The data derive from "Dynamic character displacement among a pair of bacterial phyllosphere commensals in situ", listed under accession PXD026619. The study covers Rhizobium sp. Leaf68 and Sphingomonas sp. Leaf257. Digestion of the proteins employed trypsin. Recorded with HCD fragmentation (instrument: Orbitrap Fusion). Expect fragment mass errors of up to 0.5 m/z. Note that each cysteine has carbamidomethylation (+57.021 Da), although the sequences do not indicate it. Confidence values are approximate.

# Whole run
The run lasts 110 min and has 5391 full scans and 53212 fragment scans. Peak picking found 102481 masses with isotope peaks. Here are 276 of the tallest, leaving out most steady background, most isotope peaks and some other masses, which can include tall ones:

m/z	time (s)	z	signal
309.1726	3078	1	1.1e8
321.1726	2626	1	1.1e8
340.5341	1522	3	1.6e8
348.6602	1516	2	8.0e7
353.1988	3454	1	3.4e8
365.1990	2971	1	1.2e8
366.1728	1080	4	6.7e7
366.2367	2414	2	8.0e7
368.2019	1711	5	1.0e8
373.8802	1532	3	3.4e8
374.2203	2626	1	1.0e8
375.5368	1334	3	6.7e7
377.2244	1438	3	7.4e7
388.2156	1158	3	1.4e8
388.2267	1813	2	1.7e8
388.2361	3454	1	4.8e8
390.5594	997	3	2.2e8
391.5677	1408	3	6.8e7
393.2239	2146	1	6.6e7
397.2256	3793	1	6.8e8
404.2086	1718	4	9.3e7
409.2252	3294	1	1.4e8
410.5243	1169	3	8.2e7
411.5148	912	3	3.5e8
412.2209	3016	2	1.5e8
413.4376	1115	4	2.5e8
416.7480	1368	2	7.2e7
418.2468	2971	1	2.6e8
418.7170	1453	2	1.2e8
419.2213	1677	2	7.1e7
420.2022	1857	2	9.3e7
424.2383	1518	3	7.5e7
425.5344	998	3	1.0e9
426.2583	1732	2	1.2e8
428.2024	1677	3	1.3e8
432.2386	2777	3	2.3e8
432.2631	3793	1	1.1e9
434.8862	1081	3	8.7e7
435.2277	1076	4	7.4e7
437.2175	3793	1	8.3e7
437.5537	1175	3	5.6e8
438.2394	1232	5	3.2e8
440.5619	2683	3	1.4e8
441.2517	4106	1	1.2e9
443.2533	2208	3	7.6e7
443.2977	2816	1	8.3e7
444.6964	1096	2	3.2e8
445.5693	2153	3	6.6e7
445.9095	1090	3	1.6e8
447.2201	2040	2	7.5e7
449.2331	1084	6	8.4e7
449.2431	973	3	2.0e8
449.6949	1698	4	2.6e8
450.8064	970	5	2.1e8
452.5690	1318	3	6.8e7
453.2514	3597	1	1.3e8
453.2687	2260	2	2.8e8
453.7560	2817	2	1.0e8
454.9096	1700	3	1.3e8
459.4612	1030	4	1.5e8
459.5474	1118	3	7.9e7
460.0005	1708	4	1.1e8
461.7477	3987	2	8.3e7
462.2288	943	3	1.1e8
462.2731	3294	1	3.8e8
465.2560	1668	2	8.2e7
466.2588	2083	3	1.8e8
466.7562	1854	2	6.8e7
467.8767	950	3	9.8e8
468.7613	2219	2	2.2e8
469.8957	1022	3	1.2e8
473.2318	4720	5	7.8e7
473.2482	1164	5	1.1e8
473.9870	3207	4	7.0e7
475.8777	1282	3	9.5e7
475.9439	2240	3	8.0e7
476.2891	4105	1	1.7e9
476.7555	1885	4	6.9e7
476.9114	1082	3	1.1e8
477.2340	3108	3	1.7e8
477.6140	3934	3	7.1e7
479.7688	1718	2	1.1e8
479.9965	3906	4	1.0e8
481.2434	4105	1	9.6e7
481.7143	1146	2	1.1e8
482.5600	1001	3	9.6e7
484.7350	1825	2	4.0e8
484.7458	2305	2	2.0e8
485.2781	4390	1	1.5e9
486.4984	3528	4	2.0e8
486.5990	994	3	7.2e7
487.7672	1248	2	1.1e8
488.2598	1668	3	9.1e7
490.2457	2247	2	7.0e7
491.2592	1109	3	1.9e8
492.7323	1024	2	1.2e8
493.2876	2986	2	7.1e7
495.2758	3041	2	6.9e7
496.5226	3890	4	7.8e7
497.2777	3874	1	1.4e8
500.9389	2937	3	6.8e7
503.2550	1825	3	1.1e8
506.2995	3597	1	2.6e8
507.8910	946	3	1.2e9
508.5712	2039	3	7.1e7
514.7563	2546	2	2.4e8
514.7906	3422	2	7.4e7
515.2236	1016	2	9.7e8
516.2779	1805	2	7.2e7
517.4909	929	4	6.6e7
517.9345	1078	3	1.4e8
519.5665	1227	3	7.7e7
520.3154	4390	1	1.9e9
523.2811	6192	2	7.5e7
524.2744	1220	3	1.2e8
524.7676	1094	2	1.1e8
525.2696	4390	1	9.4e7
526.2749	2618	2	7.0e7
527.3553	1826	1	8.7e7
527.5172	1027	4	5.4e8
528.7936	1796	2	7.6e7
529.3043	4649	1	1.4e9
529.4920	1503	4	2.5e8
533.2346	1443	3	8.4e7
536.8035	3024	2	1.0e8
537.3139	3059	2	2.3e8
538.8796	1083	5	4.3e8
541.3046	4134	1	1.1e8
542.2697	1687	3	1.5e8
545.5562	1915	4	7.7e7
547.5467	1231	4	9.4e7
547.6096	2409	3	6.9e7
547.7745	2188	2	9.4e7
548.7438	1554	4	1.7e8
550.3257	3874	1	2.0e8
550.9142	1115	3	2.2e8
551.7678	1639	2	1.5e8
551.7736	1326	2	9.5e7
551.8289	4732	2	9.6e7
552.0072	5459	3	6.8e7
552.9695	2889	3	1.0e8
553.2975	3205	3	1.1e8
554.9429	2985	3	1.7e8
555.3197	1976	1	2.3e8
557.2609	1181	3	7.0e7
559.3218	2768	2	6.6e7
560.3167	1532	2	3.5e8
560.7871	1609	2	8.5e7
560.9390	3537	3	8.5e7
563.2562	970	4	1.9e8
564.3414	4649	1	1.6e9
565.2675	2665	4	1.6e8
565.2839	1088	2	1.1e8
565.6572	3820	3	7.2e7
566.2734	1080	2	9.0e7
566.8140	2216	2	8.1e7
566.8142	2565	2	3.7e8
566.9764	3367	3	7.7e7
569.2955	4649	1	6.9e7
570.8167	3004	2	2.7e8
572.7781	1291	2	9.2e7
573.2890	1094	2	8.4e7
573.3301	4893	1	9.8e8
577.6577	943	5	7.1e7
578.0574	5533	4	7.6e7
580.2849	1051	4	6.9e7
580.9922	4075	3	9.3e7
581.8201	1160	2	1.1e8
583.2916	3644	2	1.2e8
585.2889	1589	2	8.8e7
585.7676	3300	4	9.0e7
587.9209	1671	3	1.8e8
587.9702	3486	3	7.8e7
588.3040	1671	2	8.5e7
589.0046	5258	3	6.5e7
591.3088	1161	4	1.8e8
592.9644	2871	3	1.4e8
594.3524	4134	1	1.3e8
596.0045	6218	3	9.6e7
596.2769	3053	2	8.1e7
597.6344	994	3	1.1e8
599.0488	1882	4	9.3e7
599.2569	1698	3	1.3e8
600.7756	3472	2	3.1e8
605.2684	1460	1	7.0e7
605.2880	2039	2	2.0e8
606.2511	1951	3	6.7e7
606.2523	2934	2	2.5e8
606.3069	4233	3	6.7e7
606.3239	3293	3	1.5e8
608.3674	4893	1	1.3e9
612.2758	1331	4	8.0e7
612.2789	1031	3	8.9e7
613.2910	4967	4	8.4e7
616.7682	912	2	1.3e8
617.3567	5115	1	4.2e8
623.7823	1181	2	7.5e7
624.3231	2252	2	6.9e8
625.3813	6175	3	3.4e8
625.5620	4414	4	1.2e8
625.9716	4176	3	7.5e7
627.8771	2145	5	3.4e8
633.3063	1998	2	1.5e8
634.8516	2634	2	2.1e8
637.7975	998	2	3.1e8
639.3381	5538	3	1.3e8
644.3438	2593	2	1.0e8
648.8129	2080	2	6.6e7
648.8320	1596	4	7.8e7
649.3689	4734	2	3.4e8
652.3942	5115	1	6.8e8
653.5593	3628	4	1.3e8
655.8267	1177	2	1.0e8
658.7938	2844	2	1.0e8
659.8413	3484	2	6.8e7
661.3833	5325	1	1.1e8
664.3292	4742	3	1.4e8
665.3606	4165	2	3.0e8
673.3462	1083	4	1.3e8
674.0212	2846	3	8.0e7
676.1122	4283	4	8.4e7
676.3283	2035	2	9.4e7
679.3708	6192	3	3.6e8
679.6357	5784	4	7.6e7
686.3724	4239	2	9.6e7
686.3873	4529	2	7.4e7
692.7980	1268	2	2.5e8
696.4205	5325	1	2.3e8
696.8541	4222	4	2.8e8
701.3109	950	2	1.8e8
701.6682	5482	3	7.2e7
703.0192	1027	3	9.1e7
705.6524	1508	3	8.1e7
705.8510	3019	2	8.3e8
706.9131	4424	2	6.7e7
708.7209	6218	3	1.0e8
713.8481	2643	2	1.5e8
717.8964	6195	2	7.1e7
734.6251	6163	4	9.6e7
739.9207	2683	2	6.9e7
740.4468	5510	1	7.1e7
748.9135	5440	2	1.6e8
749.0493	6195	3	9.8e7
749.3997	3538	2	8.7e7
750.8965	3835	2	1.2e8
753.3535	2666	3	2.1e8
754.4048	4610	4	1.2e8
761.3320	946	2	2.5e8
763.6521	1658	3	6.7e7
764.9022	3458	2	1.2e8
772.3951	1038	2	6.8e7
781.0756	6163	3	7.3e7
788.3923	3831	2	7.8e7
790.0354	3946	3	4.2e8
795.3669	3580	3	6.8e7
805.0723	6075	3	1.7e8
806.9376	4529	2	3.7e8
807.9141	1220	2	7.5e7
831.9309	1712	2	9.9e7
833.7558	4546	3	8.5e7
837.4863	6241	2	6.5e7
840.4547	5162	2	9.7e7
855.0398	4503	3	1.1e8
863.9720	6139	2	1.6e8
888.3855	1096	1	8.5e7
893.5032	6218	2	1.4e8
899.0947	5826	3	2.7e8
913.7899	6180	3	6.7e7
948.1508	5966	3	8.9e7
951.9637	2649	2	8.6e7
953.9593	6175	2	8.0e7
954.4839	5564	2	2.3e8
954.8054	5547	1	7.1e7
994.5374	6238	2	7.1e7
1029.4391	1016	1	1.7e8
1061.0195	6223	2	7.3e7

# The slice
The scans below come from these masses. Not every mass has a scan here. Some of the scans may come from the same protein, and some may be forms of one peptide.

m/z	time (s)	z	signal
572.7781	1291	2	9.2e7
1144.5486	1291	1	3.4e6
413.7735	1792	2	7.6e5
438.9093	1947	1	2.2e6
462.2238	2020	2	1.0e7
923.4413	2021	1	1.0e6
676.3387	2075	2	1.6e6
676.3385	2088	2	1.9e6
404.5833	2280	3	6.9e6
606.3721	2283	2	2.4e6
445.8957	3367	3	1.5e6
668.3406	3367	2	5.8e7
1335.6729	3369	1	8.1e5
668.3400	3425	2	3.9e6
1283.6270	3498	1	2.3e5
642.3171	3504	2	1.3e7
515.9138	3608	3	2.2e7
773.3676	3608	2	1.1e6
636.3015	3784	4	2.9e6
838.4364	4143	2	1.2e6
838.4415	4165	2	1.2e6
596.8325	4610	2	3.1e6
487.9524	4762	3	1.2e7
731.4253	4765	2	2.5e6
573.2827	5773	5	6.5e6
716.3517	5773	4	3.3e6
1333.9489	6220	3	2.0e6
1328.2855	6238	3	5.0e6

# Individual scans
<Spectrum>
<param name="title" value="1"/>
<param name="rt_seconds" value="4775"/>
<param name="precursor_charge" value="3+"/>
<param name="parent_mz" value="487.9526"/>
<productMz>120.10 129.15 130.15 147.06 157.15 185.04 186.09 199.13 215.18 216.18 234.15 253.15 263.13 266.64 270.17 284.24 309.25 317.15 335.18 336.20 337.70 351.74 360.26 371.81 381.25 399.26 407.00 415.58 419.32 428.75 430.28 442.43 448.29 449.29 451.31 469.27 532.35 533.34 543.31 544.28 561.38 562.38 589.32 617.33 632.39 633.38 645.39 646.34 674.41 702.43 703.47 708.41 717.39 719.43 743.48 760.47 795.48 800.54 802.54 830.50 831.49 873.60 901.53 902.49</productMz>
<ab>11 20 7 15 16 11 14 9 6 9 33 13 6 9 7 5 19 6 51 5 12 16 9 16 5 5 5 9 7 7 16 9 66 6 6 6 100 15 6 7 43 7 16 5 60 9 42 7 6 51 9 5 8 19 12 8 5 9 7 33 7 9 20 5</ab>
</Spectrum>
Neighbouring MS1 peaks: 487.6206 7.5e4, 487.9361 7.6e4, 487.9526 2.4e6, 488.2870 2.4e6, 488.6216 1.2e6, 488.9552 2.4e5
Putative IDs:
- IRFDLGQAILTSK	0.99
Marked peaks: 147.06 -> y1; 234.15 -> y2; 335.18 -> y3; 448.29 -> y4; 561.38 -> y5; 632.39 -> y6; 760.47 -> y7; 270.17 -> b2; 532.35 -> b4; 266.64 -> b4^2; 645.39 -> b5; 702.43 -> b6; 351.74 -> b6^2; 830.50 -> b7; 901.53 -> b8; 451.31 -> b8^2; 129.15 -> y1-18; 216.18 -> y2-18; 430.28 -> y4-18; 543.31 -> y5-18; 544.28 -> y5-17; 743.48 -> y7-17; 371.81 -> y7-18^2; 253.15 -> b2-17; 399.26 -> b3-18; 442.43 -> b8-18^2; 120.10 -> immonium F; 449.29 -> y4 iso1; 533.34 -> b4 iso1; 562.38 -> y5 iso1; 633.38 -> y6 iso1; 646.34 -> b5 iso1; 703.47 -> b6 iso1; 831.49 -> b7 iso1; 902.49 -> b8 iso1

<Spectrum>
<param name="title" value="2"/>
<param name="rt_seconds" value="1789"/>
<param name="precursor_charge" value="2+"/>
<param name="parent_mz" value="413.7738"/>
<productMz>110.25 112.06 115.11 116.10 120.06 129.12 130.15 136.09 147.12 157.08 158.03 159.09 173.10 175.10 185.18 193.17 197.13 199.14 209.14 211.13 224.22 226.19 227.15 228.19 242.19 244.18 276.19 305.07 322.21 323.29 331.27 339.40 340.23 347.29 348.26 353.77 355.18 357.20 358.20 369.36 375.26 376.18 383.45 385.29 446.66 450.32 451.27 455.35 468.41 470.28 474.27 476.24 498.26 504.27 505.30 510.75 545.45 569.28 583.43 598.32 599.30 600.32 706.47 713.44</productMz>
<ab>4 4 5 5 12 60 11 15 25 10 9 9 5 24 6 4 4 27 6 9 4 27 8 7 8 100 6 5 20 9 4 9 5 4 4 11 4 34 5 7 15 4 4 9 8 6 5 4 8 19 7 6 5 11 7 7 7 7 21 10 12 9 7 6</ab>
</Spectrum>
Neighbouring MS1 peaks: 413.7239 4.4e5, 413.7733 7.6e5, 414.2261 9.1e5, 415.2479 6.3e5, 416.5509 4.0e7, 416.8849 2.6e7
Putative IDs:
- ILKLDPK	0.60
- LLKLDPK	0.20
Mass alone cannot separate the I and L versions.
Marked peaks, assuming the first: 147.12 -> y1; 244.18 -> y2; 713.44 -> y6; 357.20 -> y6^2; 355.18 -> b3; 468.41 -> b4; 583.43 -> b5; 129.12 -> y1-18; 226.19 -> y2-18; 455.35 -> y4-17; 209.14 -> b2-18; 450.32 -> b4-18; 199.14 -> a2

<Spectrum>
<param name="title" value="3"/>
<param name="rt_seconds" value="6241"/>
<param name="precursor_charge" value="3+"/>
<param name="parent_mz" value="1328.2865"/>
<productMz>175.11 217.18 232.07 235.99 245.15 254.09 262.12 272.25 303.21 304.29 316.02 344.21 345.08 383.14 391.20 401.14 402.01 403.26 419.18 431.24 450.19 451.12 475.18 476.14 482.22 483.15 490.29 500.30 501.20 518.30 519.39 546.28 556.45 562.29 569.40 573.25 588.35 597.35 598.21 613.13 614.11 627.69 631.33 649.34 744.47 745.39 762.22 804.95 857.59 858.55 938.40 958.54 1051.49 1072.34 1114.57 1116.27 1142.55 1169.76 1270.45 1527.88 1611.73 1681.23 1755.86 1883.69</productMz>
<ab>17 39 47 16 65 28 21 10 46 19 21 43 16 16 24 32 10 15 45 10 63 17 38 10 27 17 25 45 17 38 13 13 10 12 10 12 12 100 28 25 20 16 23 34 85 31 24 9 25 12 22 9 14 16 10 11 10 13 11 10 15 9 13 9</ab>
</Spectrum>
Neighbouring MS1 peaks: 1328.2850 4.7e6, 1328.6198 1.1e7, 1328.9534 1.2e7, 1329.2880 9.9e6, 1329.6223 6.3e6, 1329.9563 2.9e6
Putative IDs:
- SSPFVMIGLNDGQHSEPMTAQIDDDQPNTLFFFAGR	0.99
Marked peaks: 232.07 -> y2; 303.21 -> y3; 450.19 -> y4; 597.35 -> y5; 744.47 -> y6; 857.59 -> y7; 958.54 -> y8; 1072.34 -> y9; 1169.76 -> y10; 1527.88 -> y13; 1755.86 -> y15; 1883.69 -> y16; 1142.55 -> y20^2; 1270.45 -> y34^3; 272.25 -> b3; 419.18 -> b4; 518.30 -> b5; 649.34 -> b6; 762.22 -> b7; 1114.57 -> b21^2; 254.09 -> b3-18; 401.14 -> b4-18; 500.30 -> b5-18; 631.33 -> b6-18; 391.20 -> a4; 490.29 -> a5; 175.11 -> y1 or b2; 402.01 -> b4-18 iso1; 451.12 -> y4 iso1; 501.20 -> b5-18 iso1; 519.39 -> b5 iso1; 598.21 -> y5 iso1; 745.39 -> y6 iso1; 858.55 -> y7 iso1

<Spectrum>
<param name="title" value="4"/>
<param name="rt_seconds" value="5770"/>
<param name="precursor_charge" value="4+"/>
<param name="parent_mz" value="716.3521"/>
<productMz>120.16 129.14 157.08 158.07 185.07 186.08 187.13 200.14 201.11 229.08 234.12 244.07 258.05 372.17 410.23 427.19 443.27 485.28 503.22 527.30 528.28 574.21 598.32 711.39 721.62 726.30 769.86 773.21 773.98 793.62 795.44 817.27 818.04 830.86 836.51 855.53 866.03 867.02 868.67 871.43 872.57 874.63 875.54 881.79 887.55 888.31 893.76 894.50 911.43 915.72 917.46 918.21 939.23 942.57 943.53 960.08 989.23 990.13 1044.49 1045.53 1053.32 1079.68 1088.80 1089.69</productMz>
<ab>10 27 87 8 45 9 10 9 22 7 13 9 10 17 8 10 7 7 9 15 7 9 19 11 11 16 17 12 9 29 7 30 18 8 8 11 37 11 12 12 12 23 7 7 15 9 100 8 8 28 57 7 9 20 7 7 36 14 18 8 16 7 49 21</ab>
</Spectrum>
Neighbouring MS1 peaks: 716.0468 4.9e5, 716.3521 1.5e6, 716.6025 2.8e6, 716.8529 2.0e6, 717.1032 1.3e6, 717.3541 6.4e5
Putative IDs:
- IAGGGEAMAQFVGKGHDFFACLAGHVSK	0.99
Marked peaks: 234.12 -> y2; 527.30 -> y5; 598.32 -> y6; 711.39 -> y7; 871.43 -> y8; 942.57 -> y9; 866.03 -> y16^2; 915.72 -> y17^2; 989.23 -> y18^2; 1053.32 -> y19^2; 1088.80 -> y20^2; 726.30 -> y20^3; 769.86 -> y21^3; 793.62 -> y22^3; 836.51 -> y23^3; 855.53 -> y24^3; 874.63 -> y25^3; 893.76 -> y26^3; 917.46 -> y27^3; 185.07 -> b2; 485.28 -> b6; 887.55 -> b18^2; 129.14 -> y1-18; 1079.68 -> y20-18^2; 157.08 -> a2; 120.16 -> immonium F; 528.28 -> y5 iso1; 943.53 -> y9 iso1

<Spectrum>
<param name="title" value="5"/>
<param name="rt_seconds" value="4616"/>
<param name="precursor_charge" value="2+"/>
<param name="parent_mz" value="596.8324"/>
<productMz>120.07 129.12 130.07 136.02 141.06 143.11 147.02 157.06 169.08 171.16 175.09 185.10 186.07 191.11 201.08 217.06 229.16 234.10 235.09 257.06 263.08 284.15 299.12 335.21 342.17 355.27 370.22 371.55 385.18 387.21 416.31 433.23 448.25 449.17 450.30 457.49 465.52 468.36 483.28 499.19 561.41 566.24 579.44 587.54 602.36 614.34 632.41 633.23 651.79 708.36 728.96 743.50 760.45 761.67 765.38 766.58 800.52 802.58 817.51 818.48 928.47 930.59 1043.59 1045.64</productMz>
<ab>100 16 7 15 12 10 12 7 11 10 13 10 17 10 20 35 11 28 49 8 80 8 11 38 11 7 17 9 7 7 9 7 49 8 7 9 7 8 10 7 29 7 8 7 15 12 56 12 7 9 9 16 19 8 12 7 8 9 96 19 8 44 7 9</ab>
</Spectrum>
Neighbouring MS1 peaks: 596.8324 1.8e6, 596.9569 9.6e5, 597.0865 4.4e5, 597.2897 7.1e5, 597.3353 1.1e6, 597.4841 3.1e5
Relative to scan 1, the neutral mass is about 269.19 Da lighter. Recurring here: that scan's y1, y2, y3, y4, y5, y6 and y7. Shifted by that mass: that scan's b4 to 263.08 (b2 here), b6 to 433.23 (b4 here).
Putative IDs:
- FDLGQAILTSK	0.99
Marked peaks: 147.02 -> y1; 234.10 -> y2; 335.21 -> y3; 448.25 -> y4; 561.41 -> y5; 632.41 -> y6; 760.45 -> y7; 817.51 -> y8; 930.59 -> y9; 1045.64 -> y10; 263.08 -> b2; 433.23 -> b4; 129.12 -> y1-18; 614.34 -> b6-18; 235.09 -> a2; 449.17 -> y4 iso1; 633.23 -> y6 iso1; 818.48 -> y8 iso1

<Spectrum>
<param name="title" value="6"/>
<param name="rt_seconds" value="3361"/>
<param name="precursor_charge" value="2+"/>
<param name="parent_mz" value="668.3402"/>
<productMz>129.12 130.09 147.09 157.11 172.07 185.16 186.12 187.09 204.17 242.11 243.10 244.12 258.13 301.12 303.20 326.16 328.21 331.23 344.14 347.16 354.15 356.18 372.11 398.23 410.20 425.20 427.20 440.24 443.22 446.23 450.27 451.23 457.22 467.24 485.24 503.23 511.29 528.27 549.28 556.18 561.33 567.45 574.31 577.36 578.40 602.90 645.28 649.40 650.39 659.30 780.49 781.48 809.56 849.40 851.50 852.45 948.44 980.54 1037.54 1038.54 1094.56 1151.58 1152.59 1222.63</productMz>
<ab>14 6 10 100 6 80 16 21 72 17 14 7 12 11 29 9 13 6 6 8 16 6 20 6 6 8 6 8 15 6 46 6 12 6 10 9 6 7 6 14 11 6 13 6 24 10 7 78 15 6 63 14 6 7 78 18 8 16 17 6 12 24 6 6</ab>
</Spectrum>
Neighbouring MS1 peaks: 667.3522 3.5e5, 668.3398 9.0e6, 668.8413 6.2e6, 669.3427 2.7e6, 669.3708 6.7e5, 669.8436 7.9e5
Putative IDs:
- IAGGGEAMAQFVGK	0.99
Marked peaks: 147.09 -> y1; 204.17 -> y2; 303.20 -> y3; 450.27 -> y4; 578.40 -> y5; 649.40 -> y6; 780.49 -> y7; 851.50 -> y8; 980.54 -> y9; 1037.54 -> y10; 1094.56 -> y11; 1151.58 -> y12; 1222.63 -> y13; 185.16 -> b2; 242.11 -> b3; 356.18 -> b5; 485.24 -> b6; 556.18 -> b7; 129.12 -> y1-18; 187.09 -> y2-17; 561.33 -> y5-17; 567.45 -> y12-18^2; 602.90 -> y13-18^2; 467.24 -> b6-18; 157.11 -> a2; 328.21 -> a5; 457.22 -> a6; 528.27 -> a7; 451.23 -> y4 iso1; 650.39 -> y6 iso1; 781.48 -> y7 iso1; 852.45 -> y8 iso1; 1038.54 -> y10 iso1; 1152.59 -> y12 iso1

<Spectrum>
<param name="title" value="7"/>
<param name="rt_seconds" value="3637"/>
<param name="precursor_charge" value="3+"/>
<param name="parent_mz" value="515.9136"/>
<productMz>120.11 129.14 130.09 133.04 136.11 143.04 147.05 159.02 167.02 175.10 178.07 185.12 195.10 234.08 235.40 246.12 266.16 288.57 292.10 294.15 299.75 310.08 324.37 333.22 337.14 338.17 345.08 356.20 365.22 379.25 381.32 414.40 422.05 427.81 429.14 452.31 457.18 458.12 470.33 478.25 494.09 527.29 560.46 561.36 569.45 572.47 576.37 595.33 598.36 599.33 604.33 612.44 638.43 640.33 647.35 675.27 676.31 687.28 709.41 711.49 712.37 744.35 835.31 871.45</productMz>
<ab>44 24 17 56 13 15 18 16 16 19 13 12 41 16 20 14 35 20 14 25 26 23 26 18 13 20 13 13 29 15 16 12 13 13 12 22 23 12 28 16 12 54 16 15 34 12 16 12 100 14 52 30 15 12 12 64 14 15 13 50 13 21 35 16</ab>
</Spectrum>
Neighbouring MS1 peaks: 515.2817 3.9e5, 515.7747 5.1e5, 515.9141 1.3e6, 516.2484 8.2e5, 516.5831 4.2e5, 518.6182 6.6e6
Against scan 4, this peptide measures about 1316.66 Da lighter. The peaks in common include that scan's y2, y5, y6, y7 and y8.
Putative IDs:
- GHDFFACLAGHVSK	0.99
Marked peaks: 147.05 -> y1; 234.08 -> y2; 333.22 -> y3; 470.33 -> y4; 527.29 -> y5; 598.36 -> y6; 711.49 -> y7; 356.20 -> y7^2; 871.45 -> y8; 195.10 -> b2; 310.08 -> b3; 457.18 -> b4; 604.33 -> b5; 675.27 -> b6; 338.17 -> b6^2; 835.31 -> b7; 129.14 -> y1-18; 452.31 -> y4-18; 292.10 -> b3-18; 167.02 -> a2 or y3^2; 120.11 -> immonium F; 599.33 -> y6 iso1; 712.37 -> y7 iso1

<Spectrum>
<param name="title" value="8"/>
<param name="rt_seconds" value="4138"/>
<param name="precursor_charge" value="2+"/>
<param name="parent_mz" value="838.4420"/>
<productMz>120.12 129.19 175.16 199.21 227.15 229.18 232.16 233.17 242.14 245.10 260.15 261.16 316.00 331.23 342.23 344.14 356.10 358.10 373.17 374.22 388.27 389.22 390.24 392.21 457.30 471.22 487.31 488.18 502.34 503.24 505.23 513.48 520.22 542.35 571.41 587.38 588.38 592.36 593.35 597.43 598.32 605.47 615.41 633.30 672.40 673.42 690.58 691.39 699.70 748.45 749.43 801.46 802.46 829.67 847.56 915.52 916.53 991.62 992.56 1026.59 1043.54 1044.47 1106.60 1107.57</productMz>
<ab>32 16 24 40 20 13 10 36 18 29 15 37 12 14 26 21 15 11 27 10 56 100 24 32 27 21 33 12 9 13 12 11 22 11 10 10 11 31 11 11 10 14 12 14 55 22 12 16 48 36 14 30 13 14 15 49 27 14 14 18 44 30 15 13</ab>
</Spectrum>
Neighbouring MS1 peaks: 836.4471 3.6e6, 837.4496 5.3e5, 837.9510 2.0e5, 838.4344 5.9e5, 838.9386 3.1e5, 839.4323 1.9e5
Putative IDs:
- LLDEVDGSVGVSLSGTK	0.99
Marked peaks: 392.21 -> y4; 505.23 -> y5; 592.36 -> y6; 691.39 -> y7; 748.45 -> y8; 847.56 -> y9; 991.62 -> y11; 1106.60 -> y12; 227.15 -> b2; 342.23 -> b3; 471.22 -> b4; 129.19 -> y1-18; 199.21 -> a2; 542.35 -> a5; 829.67 -> parent-18^2; 593.35 -> y6 iso1; 749.43 -> y8 iso1; 1107.57 -> y12 iso1

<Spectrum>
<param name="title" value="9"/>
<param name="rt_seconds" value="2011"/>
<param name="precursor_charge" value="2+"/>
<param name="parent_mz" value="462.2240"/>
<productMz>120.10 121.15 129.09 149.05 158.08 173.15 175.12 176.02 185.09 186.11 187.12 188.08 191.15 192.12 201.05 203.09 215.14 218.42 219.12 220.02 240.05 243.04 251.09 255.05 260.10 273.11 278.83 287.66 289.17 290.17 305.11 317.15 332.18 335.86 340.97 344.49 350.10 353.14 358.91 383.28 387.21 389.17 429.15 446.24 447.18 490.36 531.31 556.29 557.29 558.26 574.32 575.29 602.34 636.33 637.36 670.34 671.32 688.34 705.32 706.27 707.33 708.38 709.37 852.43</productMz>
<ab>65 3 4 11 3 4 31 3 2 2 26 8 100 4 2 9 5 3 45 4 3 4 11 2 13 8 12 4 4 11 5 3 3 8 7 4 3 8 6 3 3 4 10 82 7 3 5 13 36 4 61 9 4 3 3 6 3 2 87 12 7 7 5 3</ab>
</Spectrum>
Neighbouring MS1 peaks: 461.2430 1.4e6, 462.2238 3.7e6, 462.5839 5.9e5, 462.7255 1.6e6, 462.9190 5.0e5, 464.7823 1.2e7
Putative IDs:
- AFMQGVDR	0.99
Marked peaks: 175.12 -> y1; 290.17 -> y2; 389.17 -> y3; 446.24 -> y4; 574.32 -> y5; 287.66 -> y5^2; 705.32 -> y6; 353.14 -> y6^2; 852.43 -> y7; 219.12 -> b2; 350.10 -> b3; 158.08 -> y1-17; 273.11 -> y2-17; 429.15 -> y4-17; 556.29 -> y5-18; 557.29 -> y5-17; 278.83 -> y5-18^2; 688.34 -> y6-17; 201.05 -> b2-18; 332.18 -> b3-18; 191.15 -> a2; 120.10 -> immonium F; 447.18 -> y4 iso1; 558.26 -> y5-17 iso1; 575.29 -> y5 iso1; 706.27 -> y6 iso1

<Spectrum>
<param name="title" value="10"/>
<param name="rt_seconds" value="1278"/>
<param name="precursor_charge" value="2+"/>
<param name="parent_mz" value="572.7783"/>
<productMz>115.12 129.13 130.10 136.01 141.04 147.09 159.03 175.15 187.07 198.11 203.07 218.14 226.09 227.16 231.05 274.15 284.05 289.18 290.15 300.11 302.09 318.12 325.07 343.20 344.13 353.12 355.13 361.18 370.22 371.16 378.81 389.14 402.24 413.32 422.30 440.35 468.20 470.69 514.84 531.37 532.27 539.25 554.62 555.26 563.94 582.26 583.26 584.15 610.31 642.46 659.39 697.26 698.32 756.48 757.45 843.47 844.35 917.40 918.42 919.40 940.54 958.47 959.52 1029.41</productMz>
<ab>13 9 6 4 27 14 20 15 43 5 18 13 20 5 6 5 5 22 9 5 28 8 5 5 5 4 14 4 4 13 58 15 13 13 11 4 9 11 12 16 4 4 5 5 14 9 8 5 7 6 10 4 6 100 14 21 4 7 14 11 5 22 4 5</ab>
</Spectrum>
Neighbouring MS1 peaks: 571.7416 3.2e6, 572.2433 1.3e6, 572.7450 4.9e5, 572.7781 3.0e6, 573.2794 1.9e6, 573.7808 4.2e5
Putative IDs:
- ADDSPQEIAAK	0.99
Marked peaks: 147.09 -> y1; 218.14 -> y2; 289.18 -> y3; 402.24 -> y4; 531.37 -> y5; 659.39 -> y6; 756.48 -> y7; 378.81 -> y7^2; 843.47 -> y8; 422.30 -> y8^2; 958.47 -> y9; 187.07 -> b2; 302.09 -> b3; 389.14 -> b4; 129.13 -> y1-18; 940.54 -> y9-18; 284.05 -> b3-18; 371.16 -> b4-18; 468.20 -> b5-18; 159.03 -> a2; 274.15 -> a3; 361.18 -> a4; 563.94 -> parent-18^2; 532.27 -> y5 iso1; 757.45 -> y7 iso1; 844.35 -> y8 iso1; 959.52 -> y9 iso1

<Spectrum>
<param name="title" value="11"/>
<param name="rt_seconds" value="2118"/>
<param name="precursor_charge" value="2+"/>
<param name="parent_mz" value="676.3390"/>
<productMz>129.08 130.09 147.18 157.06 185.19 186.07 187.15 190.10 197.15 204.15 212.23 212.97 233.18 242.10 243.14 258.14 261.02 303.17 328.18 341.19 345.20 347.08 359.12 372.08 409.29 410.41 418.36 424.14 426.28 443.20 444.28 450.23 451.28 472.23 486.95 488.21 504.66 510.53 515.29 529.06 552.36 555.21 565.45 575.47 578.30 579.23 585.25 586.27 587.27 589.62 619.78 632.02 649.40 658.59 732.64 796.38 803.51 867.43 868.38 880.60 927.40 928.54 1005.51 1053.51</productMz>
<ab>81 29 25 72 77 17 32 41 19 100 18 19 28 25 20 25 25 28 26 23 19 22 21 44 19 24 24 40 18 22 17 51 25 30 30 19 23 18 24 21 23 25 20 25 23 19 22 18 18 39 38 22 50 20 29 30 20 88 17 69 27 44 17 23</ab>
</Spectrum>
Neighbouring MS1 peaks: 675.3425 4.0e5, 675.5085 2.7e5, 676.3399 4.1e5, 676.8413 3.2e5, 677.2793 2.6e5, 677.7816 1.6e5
Compared with scan 6, this peptide measures about 16.00 Da heavier. Recurring here: that scan's b2, b3, y1, y2, y3, y4, y5 and y6. Moved by the same mass: scan 6's y7 to 796.38, y8 to 867.43, y10 to 1053.51.
Putative IDs:
- IAGGGEAM(ox)AQFVGK	0.99
Marked peaks: 147.18 -> y1; 204.15 -> y2; 303.17 -> y3; 450.23 -> y4; 578.30 -> y5; 649.40 -> y6; 796.38 -> y7; 867.43 -> y8; 1053.51 -> y10; 619.78 -> y13^2; 185.19 -> b2; 242.10 -> b3; 129.08 -> y1-18; 157.06 -> a2; 328.18 -> a5; 868.38 -> y8 iso1

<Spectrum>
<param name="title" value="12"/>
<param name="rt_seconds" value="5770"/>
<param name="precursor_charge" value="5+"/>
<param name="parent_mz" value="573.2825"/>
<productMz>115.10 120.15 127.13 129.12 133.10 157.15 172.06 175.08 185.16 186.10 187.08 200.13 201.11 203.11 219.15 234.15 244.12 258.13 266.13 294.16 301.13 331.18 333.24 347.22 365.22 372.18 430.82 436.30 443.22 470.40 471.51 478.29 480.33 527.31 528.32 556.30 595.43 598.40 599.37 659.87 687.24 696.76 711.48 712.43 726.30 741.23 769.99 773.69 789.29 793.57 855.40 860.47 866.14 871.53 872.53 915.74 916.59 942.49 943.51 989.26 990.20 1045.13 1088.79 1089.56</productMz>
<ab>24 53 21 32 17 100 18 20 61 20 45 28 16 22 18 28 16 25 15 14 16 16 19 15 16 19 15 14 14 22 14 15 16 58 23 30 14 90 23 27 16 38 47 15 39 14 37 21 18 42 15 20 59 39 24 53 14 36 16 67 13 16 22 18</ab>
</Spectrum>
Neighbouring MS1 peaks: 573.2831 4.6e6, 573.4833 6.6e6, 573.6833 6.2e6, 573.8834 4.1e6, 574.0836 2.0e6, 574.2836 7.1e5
The same neutral mass as scan 4, at another charge and at about the same time. Recurring here: that scan's y9, y16^2, y17^2, y18^2, y20^2, y20^3, y21^3 and y22^3.
Putative IDs:
- IAGGGEAMAQFVGKGHDFFACLAGHVSK	0.99
Marked peaks: 234.15 -> y2; 333.24 -> y3; 470.40 -> y4; 527.31 -> y5; 598.40 -> y6; 711.48 -> y7; 871.53 -> y8; 436.30 -> y8^2; 942.49 -> y9; 1089.56 -> y10; 866.14 -> y16^2; 915.74 -> y17^2; 989.26 -> y18^2; 1088.79 -> y20^2; 726.30 -> y20^3; 769.99 -> y21^3; 793.57 -> y22^3; 185.16 -> b2; 556.30 -> b7; 687.24 -> b8; 129.12 -> y1-18; 157.15 -> a2; 120.15 -> immonium F; 599.37 -> y6 iso1; 712.43 -> y7 iso1; 872.53 -> y8 iso1; 943.51 -> y9 iso1

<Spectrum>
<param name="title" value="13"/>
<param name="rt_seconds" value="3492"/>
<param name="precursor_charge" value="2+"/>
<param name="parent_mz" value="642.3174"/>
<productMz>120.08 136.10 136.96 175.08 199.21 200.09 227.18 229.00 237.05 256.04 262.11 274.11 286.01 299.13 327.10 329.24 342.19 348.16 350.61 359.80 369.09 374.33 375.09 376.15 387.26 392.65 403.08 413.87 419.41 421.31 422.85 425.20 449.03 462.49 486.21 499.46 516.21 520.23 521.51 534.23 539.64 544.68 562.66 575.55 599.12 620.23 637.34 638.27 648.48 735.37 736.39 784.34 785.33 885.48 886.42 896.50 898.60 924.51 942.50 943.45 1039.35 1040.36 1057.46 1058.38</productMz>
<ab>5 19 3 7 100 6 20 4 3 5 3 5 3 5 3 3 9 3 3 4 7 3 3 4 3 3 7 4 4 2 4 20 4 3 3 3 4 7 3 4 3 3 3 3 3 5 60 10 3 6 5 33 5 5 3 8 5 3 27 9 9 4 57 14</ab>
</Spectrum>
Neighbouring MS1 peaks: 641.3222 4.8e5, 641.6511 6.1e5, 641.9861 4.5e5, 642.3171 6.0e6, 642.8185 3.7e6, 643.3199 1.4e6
Putative IDs:
- LIDGTFPDYSR	0.99
Marked peaks: 175.08 -> y1; 262.11 -> y2; 425.20 -> y3; 637.34 -> y5; 784.34 -> y6; 392.65 -> y6^2; 885.48 -> y7; 942.50 -> y8; 1057.46 -> y9; 227.18 -> b2; 342.19 -> b3; 620.23 -> y5-17; 924.51 -> y8-18; 199.21 -> a2; 120.08 -> immonium F; 136.10 -> immonium Y; 638.27 -> y5 iso1; 785.33 -> y6 iso1; 886.42 -> y7 iso1; 943.45 -> y8 iso1; 1058.38 -> y9 iso1

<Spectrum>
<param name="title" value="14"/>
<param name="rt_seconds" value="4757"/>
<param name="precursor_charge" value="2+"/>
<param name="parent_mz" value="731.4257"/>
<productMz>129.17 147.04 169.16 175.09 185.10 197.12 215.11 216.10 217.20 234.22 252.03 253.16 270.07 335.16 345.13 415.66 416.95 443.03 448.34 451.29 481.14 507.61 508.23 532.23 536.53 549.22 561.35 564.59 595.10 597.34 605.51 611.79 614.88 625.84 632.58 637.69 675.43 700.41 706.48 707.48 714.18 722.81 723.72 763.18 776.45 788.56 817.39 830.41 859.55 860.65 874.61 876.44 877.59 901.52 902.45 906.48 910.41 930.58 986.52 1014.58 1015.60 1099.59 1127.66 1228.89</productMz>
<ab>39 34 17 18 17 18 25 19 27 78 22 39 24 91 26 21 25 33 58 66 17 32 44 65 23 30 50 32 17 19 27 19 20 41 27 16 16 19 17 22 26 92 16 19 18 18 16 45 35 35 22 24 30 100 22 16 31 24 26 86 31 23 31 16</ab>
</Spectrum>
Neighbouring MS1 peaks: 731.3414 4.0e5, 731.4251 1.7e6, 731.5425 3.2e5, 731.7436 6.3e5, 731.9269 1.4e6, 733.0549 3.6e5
Same neutral mass as scan 1, at another charge and at about the same time. The peaks in common include that scan's b7, b8, b8^2, y1, y2, y3, y4 and y5.
Putative IDs:
- IRFDLGQAILTSK	0.99
Marked peaks: 147.04 -> y1; 234.22 -> y2; 335.16 -> y3; 448.34 -> y4; 561.35 -> y5; 817.39 -> y8; 930.58 -> y9; 270.07 -> b2; 532.23 -> b4; 830.41 -> b7; 901.52 -> b8; 451.29 -> b8^2; 1014.58 -> b9; 1127.66 -> b10; 614.88 -> b11^2; 129.17 -> y1-18; 217.20 -> y2-17; 253.16 -> b2-17; 722.81 -> parent-18^2; 902.45 -> b8 iso1; 1015.60 -> b9 iso1

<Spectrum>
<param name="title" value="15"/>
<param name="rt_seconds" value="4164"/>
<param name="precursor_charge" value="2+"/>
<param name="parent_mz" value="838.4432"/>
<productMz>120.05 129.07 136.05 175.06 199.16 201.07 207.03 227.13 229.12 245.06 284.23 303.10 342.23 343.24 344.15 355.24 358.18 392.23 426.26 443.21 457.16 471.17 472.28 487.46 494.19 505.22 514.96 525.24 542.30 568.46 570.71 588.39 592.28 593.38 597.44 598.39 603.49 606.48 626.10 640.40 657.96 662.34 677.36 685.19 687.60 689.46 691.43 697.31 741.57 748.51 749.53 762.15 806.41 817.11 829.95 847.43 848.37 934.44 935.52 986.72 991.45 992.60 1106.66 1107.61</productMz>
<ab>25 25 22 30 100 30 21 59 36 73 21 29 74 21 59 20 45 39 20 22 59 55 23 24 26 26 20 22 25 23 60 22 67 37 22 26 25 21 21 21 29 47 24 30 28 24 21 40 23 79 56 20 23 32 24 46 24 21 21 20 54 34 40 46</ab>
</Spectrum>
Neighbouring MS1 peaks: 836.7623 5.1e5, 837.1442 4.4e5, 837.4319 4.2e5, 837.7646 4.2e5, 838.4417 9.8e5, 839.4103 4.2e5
The same precursor as scan 8 and at about the same time. Recurring here: scan 8's y4, y5, y6, y7, y8, y9, y11 and y12.
Putative IDs:
- LLDEVDGSVGVSLSGTK	0.99
Marked peaks: 392.23 -> y4; 505.22 -> y5; 592.28 -> y6; 691.43 -> y7; 748.51 -> y8; 847.43 -> y9; 934.44 -> y10; 991.45 -> y11; 1106.66 -> y12; 603.49 -> y13^2; 227.13 -> b2; 342.23 -> b3; 471.17 -> b4; 685.19 -> b6; 129.07 -> y1-18; 199.16 -> a2; 443.21 -> a4; 542.30 -> a5; 472.28 -> b4 iso1; 848.37 -> y9 iso1; 992.60 -> y11 iso1

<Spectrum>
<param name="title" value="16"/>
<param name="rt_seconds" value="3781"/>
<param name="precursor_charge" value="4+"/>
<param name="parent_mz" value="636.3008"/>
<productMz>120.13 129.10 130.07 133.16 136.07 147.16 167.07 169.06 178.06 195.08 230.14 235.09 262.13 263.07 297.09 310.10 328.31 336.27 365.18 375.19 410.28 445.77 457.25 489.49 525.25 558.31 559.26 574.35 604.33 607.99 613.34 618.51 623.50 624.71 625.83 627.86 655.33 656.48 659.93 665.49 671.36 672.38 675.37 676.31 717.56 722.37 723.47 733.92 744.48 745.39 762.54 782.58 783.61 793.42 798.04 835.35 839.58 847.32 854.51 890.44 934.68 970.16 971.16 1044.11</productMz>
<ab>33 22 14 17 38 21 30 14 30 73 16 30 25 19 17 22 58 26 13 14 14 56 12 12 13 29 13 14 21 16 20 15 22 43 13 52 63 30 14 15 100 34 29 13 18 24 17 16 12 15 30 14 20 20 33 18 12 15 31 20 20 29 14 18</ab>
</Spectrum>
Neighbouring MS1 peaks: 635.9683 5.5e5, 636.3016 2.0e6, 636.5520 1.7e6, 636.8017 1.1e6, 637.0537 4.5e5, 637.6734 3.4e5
Against scan 7, the neutral mass is about 996.46 Da heavier. Shared peaks include scan 7's b2, b3, b4, b5, b6, b7 and y1. Shifted by that mass, divided by the ion's charge: scan 7's y7^2 to 854.51 (y16^2 here).
Putative IDs:
- GHDFFACLAGHVSKDNDPAQIDK	0.99
Marked peaks: 147.16 -> y1; 262.13 -> y2; 375.19 -> y3; 574.35 -> y5; 671.36 -> y6; 336.27 -> y6^2; 665.49 -> y12^2; 733.92 -> y13^2; 762.54 -> y14^2; 798.04 -> y15^2; 854.51 -> y16^2; 934.68 -> y17^2; 623.50 -> y17^3; 970.16 -> y18^2; 783.61 -> y21^3; 195.08 -> b2; 310.10 -> b3; 457.25 -> b4; 604.33 -> b5; 675.37 -> b6; 835.35 -> b7; 624.71 -> b17^3; 129.10 -> y1-18; 167.07 -> a2; 120.13 -> immonium F; 672.38 -> y6 iso1; 676.31 -> b6 iso1

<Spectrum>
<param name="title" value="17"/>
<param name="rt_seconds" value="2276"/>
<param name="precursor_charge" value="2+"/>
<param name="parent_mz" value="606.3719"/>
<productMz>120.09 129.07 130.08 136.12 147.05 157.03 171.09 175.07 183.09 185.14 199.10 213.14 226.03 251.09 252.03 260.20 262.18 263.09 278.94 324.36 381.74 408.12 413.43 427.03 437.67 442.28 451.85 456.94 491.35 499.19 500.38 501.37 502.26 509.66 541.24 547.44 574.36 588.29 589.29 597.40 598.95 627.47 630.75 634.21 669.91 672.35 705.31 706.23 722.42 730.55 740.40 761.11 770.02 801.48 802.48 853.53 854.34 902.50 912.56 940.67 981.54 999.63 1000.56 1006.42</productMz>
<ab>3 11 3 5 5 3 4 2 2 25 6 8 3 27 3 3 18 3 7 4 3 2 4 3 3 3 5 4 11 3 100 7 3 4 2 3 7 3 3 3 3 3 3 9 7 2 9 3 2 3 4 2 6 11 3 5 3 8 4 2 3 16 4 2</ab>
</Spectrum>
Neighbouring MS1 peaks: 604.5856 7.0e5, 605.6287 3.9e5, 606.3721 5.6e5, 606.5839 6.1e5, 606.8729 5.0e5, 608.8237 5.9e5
Putative IDs:
- VIPTANDKILK	0.85
- VIPTANDKLLK	0.15
Mass alone cannot separate the I and L versions.
Marked peaks, assuming the first: 147.05 -> y1; 260.20 -> y2; 501.37 -> y4; 801.48 -> y7; 902.50 -> y8; 999.63 -> y9; 500.38 -> y9^2; 213.14 -> b2; 129.07 -> y1-18; 981.54 -> y9-18; 491.35 -> y9-18^2; 185.14 -> a2; 597.40 -> parent-18^2; 502.26 -> y4 iso1; 802.48 -> y7 iso1; 1000.56 -> y9 iso1

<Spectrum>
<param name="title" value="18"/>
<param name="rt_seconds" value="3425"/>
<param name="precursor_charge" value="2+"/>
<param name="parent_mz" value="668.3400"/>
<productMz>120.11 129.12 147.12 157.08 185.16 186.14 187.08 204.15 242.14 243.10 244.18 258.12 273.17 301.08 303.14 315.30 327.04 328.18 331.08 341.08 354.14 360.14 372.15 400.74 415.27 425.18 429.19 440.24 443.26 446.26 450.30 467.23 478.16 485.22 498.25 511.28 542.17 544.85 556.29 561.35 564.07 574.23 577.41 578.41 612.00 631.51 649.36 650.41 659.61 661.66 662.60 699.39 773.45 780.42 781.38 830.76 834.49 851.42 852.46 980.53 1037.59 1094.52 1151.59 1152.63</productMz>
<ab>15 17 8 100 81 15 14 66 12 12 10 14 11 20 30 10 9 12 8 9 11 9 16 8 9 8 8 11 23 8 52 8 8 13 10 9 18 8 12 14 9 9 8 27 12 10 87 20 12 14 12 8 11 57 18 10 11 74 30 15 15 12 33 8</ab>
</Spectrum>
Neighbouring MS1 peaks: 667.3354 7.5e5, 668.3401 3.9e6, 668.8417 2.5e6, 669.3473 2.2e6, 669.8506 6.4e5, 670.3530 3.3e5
The same precursor as scan 6. The peaks in common include that scan's y5, y6, y7, y8, y9, y10, y11 and y12.
Putative IDs:
- IAGGGEAMAQFVGK	0.99
Marked peaks: 147.12 -> y1; 204.15 -> y2; 303.14 -> y3; 450.30 -> y4; 578.41 -> y5; 649.36 -> y6; 780.42 -> y7; 851.42 -> y8; 980.53 -> y9; 1037.59 -> y10; 1094.52 -> y11; 1151.59 -> y12; 612.00 -> y13^2; 185.16 -> b2; 242.14 -> b3; 485.22 -> b6; 556.29 -> b7; 129.12 -> y1-18; 561.35 -> y5-17; 834.49 -> y8-17; 467.23 -> b6-18; 157.08 -> a2; 328.18 -> a5; 659.61 -> parent-18^2; 120.11 -> immonium F; 650.41 -> y6 iso1; 781.38 -> y7 iso1; 852.46 -> y8 iso1; 1152.63 -> y12 iso1

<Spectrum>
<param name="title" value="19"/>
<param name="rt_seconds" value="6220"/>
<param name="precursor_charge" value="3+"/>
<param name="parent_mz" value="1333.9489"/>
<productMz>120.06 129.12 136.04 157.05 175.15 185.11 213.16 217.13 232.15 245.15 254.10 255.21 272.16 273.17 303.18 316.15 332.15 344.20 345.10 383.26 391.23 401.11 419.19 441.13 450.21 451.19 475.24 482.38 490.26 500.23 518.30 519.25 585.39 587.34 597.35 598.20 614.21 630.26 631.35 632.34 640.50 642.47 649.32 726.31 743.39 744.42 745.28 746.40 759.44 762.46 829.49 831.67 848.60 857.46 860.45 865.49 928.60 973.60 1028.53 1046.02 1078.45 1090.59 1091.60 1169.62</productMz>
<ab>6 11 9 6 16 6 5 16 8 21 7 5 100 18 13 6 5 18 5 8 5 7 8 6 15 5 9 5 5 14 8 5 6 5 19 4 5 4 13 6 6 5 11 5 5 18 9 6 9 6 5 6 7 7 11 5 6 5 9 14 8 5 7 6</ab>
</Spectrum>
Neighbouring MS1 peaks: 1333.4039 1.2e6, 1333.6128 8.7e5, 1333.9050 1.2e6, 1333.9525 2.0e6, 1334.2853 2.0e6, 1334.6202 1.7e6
Putative IDs:
- SSPFVMIGLNDGQHSEPM(ox)TAQIDDDQPNTLFFFAGR picked at isotope +1	0.75
- SSPFVMIGLN(deam)DGQHSEPM(ox)TAQIDDDQPNTLFFFAGR	0.05
A deamidated peptide is hard to tell from a heavier isotope of the unmodified one.
Marked peaks, assuming the first: 232.15 -> y2; 303.18 -> y3; 450.21 -> y4; 597.35 -> y5; 744.42 -> y6; 857.46 -> y7; 1169.62 -> y10; 585.39 -> y10^2; 272.16 -> b3; 419.19 -> b4; 518.30 -> b5; 649.32 -> b6; 762.46 -> b7; 254.10 -> b3-18; 500.23 -> b5-18; 631.35 -> b6-18; 391.23 -> a4; 490.26 -> a5; 175.15 -> y1 or b2; 1028.53 -> y18^2 or b10-18; 120.06 -> immonium F; 451.19 -> y4 iso1; 598.20 -> y5 iso1; 632.34 -> b6-18 iso1; 745.28 -> y6 iso1

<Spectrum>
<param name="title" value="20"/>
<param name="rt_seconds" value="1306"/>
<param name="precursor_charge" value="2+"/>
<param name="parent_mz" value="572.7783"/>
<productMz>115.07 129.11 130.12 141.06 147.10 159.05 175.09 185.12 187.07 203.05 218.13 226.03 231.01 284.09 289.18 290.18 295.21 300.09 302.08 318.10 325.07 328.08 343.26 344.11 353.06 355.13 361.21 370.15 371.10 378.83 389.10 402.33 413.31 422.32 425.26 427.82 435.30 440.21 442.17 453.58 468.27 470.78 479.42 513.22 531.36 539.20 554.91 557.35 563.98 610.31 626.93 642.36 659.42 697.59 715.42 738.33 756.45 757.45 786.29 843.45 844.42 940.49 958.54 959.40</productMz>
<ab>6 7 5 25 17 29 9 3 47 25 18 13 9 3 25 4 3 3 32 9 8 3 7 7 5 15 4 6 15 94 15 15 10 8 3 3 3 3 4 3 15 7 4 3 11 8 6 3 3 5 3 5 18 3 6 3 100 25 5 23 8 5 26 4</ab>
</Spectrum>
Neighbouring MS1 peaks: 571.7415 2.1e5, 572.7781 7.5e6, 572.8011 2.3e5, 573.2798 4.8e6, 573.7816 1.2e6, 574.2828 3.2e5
Same precursor as scan 10 and at about the same time. Shared peaks include scan 10's y4, y5, y6, y7, y7^2, y8, y8^2 and y9.
Putative IDs:
- ADDSPQEIAAK	0.99
Marked peaks: 147.10 -> y1; 218.13 -> y2; 289.18 -> y3; 402.33 -> y4; 531.36 -> y5; 659.42 -> y6; 756.45 -> y7; 378.83 -> y7^2; 843.45 -> y8; 422.32 -> y8^2; 958.54 -> y9; 187.07 -> b2; 302.08 -> b3; 389.10 -> b4; 129.11 -> y1-18; 513.22 -> y5-18; 642.36 -> y6-17; 738.33 -> y7-18; 413.31 -> y8-18^2; 940.49 -> y9-18; 284.09 -> b3-18; 371.10 -> b4-18; 468.27 -> b5-18; 159.05 -> a2; 361.21 -> a4; 757.45 -> y7 iso1; 844.42 -> y8 iso1; 959.40 -> y9 iso1

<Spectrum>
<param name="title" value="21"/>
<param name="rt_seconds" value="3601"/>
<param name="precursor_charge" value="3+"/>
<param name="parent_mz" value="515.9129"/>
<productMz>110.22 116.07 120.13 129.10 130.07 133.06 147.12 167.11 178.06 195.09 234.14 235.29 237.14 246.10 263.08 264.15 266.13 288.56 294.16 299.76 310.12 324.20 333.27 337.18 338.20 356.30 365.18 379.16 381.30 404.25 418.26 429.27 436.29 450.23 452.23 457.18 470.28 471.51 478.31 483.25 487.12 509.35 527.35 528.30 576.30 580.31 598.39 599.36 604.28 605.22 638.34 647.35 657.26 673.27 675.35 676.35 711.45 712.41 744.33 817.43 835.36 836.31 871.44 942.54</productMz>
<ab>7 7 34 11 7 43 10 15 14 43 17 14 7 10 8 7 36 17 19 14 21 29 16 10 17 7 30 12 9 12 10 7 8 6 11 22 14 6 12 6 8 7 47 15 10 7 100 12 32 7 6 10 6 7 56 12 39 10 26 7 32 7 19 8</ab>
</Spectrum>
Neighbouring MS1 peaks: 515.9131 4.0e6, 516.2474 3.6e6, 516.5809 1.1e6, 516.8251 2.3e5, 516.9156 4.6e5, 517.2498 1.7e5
Same precursor as scan 7. The peaks in common include scan 7's y2, y3, y4, y5, y6, y7, y7^2 and y8.
Putative IDs:
- GHDFFACLAGHVSK	0.99
Marked peaks: 147.12 -> y1; 234.14 -> y2; 333.27 -> y3; 470.28 -> y4; 527.35 -> y5; 598.39 -> y6; 299.76 -> y6^2; 711.45 -> y7; 356.30 -> y7^2; 871.44 -> y8; 436.29 -> y8^2; 942.54 -> y9; 195.09 -> b2; 310.12 -> b3; 457.18 -> b4; 604.28 -> b5; 675.35 -> b6; 338.20 -> b6^2; 835.36 -> b7; 418.26 -> b7^2; 129.10 -> y1-18; 452.23 -> y4-18; 509.35 -> y5-18; 580.31 -> y6-18; 657.26 -> b6-18; 817.43 -> b7-18; 429.27 -> a4; 576.30 -> a5; 647.35 -> a6; 167.11 -> a2 or y3^2; 110.22 -> immonium H; 120.13 -> immonium F; 528.30 -> y5 iso1; 599.36 -> y6 iso1; 605.22 -> b5 iso1; 712.41 -> y7 iso1; 836.31 -> b7 iso1

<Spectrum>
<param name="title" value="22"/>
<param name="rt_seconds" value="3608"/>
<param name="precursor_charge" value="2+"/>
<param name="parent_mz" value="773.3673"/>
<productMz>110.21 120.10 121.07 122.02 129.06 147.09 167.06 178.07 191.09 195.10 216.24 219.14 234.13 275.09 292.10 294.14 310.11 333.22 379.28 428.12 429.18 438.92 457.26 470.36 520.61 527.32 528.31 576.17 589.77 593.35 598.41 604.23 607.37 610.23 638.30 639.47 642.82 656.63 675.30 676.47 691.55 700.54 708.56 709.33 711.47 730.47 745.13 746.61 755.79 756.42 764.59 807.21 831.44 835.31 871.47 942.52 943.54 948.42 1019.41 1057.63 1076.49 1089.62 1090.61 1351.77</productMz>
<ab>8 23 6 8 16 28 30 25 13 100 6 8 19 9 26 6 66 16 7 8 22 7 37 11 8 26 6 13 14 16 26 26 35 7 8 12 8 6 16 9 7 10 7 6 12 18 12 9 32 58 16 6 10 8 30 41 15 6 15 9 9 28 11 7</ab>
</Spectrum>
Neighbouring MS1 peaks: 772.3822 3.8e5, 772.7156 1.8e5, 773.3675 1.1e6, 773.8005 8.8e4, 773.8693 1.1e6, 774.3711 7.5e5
Same neutral mass as scan 7, at another charge and at about the same time. The peaks in common include that scan's y1, y2, y3, y4, y5, y6, y7 and y8.
Putative IDs:
- GHDFFACLAGHVSK	0.99
Marked peaks: 147.09 -> y1; 234.13 -> y2; 333.22 -> y3; 470.36 -> y4; 527.32 -> y5; 598.41 -> y6; 711.47 -> y7; 871.47 -> y8; 942.52 -> y9; 1089.62 -> y10; 1351.77 -> y12; 745.13 -> y13^2; 195.10 -> b2; 310.11 -> b3; 457.26 -> b4; 604.23 -> b5; 675.30 -> b6; 835.31 -> b7; 948.42 -> b8; 1019.41 -> b9; 1076.49 -> b10; 607.37 -> b11^2; 700.54 -> b13^2; 129.06 -> y1-18; 216.24 -> y2-18; 178.07 -> b2-17; 292.10 -> b3-18; 167.06 -> a2; 429.18 -> a4; 764.59 -> parent-18^2; 110.21 -> immonium H; 120.10 -> immonium F; 528.31 -> y5 iso1; 943.54 -> y9 iso1; 1090.61 -> y10 iso1

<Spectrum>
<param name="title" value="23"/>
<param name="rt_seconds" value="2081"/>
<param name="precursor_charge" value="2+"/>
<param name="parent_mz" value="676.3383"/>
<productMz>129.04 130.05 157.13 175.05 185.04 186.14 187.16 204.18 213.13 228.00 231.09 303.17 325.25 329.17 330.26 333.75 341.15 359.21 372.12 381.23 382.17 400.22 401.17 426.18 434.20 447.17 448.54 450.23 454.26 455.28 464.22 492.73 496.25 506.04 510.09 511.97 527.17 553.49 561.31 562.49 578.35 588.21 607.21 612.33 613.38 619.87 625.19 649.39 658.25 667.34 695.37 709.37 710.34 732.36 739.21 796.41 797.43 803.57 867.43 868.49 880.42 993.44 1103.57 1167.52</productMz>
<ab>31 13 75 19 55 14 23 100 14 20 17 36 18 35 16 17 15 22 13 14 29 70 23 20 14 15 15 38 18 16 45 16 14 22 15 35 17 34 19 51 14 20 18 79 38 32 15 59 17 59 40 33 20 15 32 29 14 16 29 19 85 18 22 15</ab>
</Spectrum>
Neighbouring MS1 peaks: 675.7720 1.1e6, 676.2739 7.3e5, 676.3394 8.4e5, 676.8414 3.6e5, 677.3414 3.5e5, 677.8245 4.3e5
The same precursor as scan 11. The peaks in common include scan 11's y2, y3, y4, y5, y6, y7, y8 and y13^2.
Putative IDs:
- IAGGGEAM(ox)AQFVGK	0.99
Marked peaks: 204.18 -> y2; 303.17 -> y3; 450.23 -> y4; 578.35 -> y5; 649.39 -> y6; 796.41 -> y7; 867.43 -> y8; 434.20 -> y8^2; 527.17 -> y10^2; 1167.52 -> y12; 619.87 -> y13^2; 185.04 -> b2; 129.04 -> y1-18; 187.16 -> y2-17; 561.31 -> y5-17; 157.13 -> a2; 667.34 -> parent-18^2; 797.43 -> y7 iso1; 868.49 -> y8 iso1

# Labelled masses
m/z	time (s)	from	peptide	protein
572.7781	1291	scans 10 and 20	ADDSPQEIAAK	Pyridoxamine 5'-phosphate oxidase family protein (A0ABU5LTW1)
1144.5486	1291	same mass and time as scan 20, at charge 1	ADDSPQEIAAK	Pyridoxamine 5'-phosphate oxidase family protein (A0ABU5LTW1)
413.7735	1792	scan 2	ILKLDPK (uncertain)	dnaN, if the peptide is right
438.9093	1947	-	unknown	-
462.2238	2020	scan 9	AFMQGVDR	dnaN
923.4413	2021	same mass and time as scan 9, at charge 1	AFMQGVDR	dnaN
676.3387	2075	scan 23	IAGGGEAM(ox)AQFVGK	Pyridoxamine 5'-phosphate oxidase family protein (A0ABU5LTW1)
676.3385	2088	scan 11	IAGGGEAM(ox)AQFVGK	Pyridoxamine 5'-phosphate oxidase family protein (A0ABU5LTW1)
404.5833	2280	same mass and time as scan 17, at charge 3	VIPTANDKILK	dnaN
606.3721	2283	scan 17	VIPTANDKILK	dnaN
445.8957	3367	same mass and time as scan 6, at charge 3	IAGGGEAMAQFVGK	Pyridoxamine 5'-phosphate oxidase family protein (A0ABU5LTW1)
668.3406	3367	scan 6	IAGGGEAMAQFVGK	Pyridoxamine 5'-phosphate oxidase family protein (A0ABU5LTW1)
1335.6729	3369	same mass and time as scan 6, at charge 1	IAGGGEAMAQFVGK	Pyridoxamine 5'-phosphate oxidase family protein (A0ABU5LTW1)
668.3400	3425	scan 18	IAGGGEAMAQFVGK	Pyridoxamine 5'-phosphate oxidase family protein (A0ABU5LTW1)
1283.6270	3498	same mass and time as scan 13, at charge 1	LIDGTFPDYSR	dnaN
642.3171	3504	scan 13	LIDGTFPDYSR	dnaN
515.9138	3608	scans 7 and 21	GHDFFACLAGHVSK	Pyridoxamine 5'-phosphate oxidase family protein (A0ABU5LTW1)
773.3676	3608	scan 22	GHDFFACLAGHVSK	Pyridoxamine 5'-phosphate oxidase family protein (A0ABU5LTW1)
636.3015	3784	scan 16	GHDFFACLAGHVSKDNDPAQIDK	Pyridoxamine 5'-phosphate oxidase family protein (A0ABU5LTW1)
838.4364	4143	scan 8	LLDEVDGSVGVSLSGTK	dnaN
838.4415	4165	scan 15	LLDEVDGSVGVSLSGTK	dnaN
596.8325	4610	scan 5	FDLGQAILTSK	dnaN
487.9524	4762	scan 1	IRFDLGQAILTSK	dnaN
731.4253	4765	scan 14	IRFDLGQAILTSK	dnaN
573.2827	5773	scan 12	IAGGGEAMAQFVGKGHDFFACLAGHVSK	Pyridoxamine 5'-phosphate oxidase family protein (A0ABU5LTW1)
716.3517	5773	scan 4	IAGGGEAMAQFVGKGHDFFACLAGHVSK	Pyridoxamine 5'-phosphate oxidase family protein (A0ABU5LTW1)
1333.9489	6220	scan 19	SSPFVMIGLNDGQHSEPM(ox)TAQIDDDQPNTLFFFAGR picked at isotope +1 (uncertain)	Pyridoxamine 5'-phosphate oxidase family protein (A0ABU5LTW1)
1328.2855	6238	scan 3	SSPFVMIGLNDGQHSEPMTAQIDDDQPNTLFFFAGR	Pyridoxamine 5'-phosphate oxidase family protein (A0ABU5LTW1)

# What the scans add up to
- Scans 1, 5, 8, 9, 13, 14, 15 and 17: 6 peptides of Beta sliding clamp (dnaN, A0ABU5LNB3, Sphingomonas sanguinis). These scans cover residues 211-262 and 267-274 of its 371 residues. Scan 2 may belong here too.
- Scans 3, 4, 6, 7, 10, 11, 12, 16, 18, 19, 20, 21, 22 and 23: 6 peptides of Pyridoxamine 5'-phosphate oxidase family protein (N4G62_15160, A0ABU5LTW1, Sphingomonas sanguinis). These scans cover residues 2-12, 19-54 and 58-94 of its 159 residues.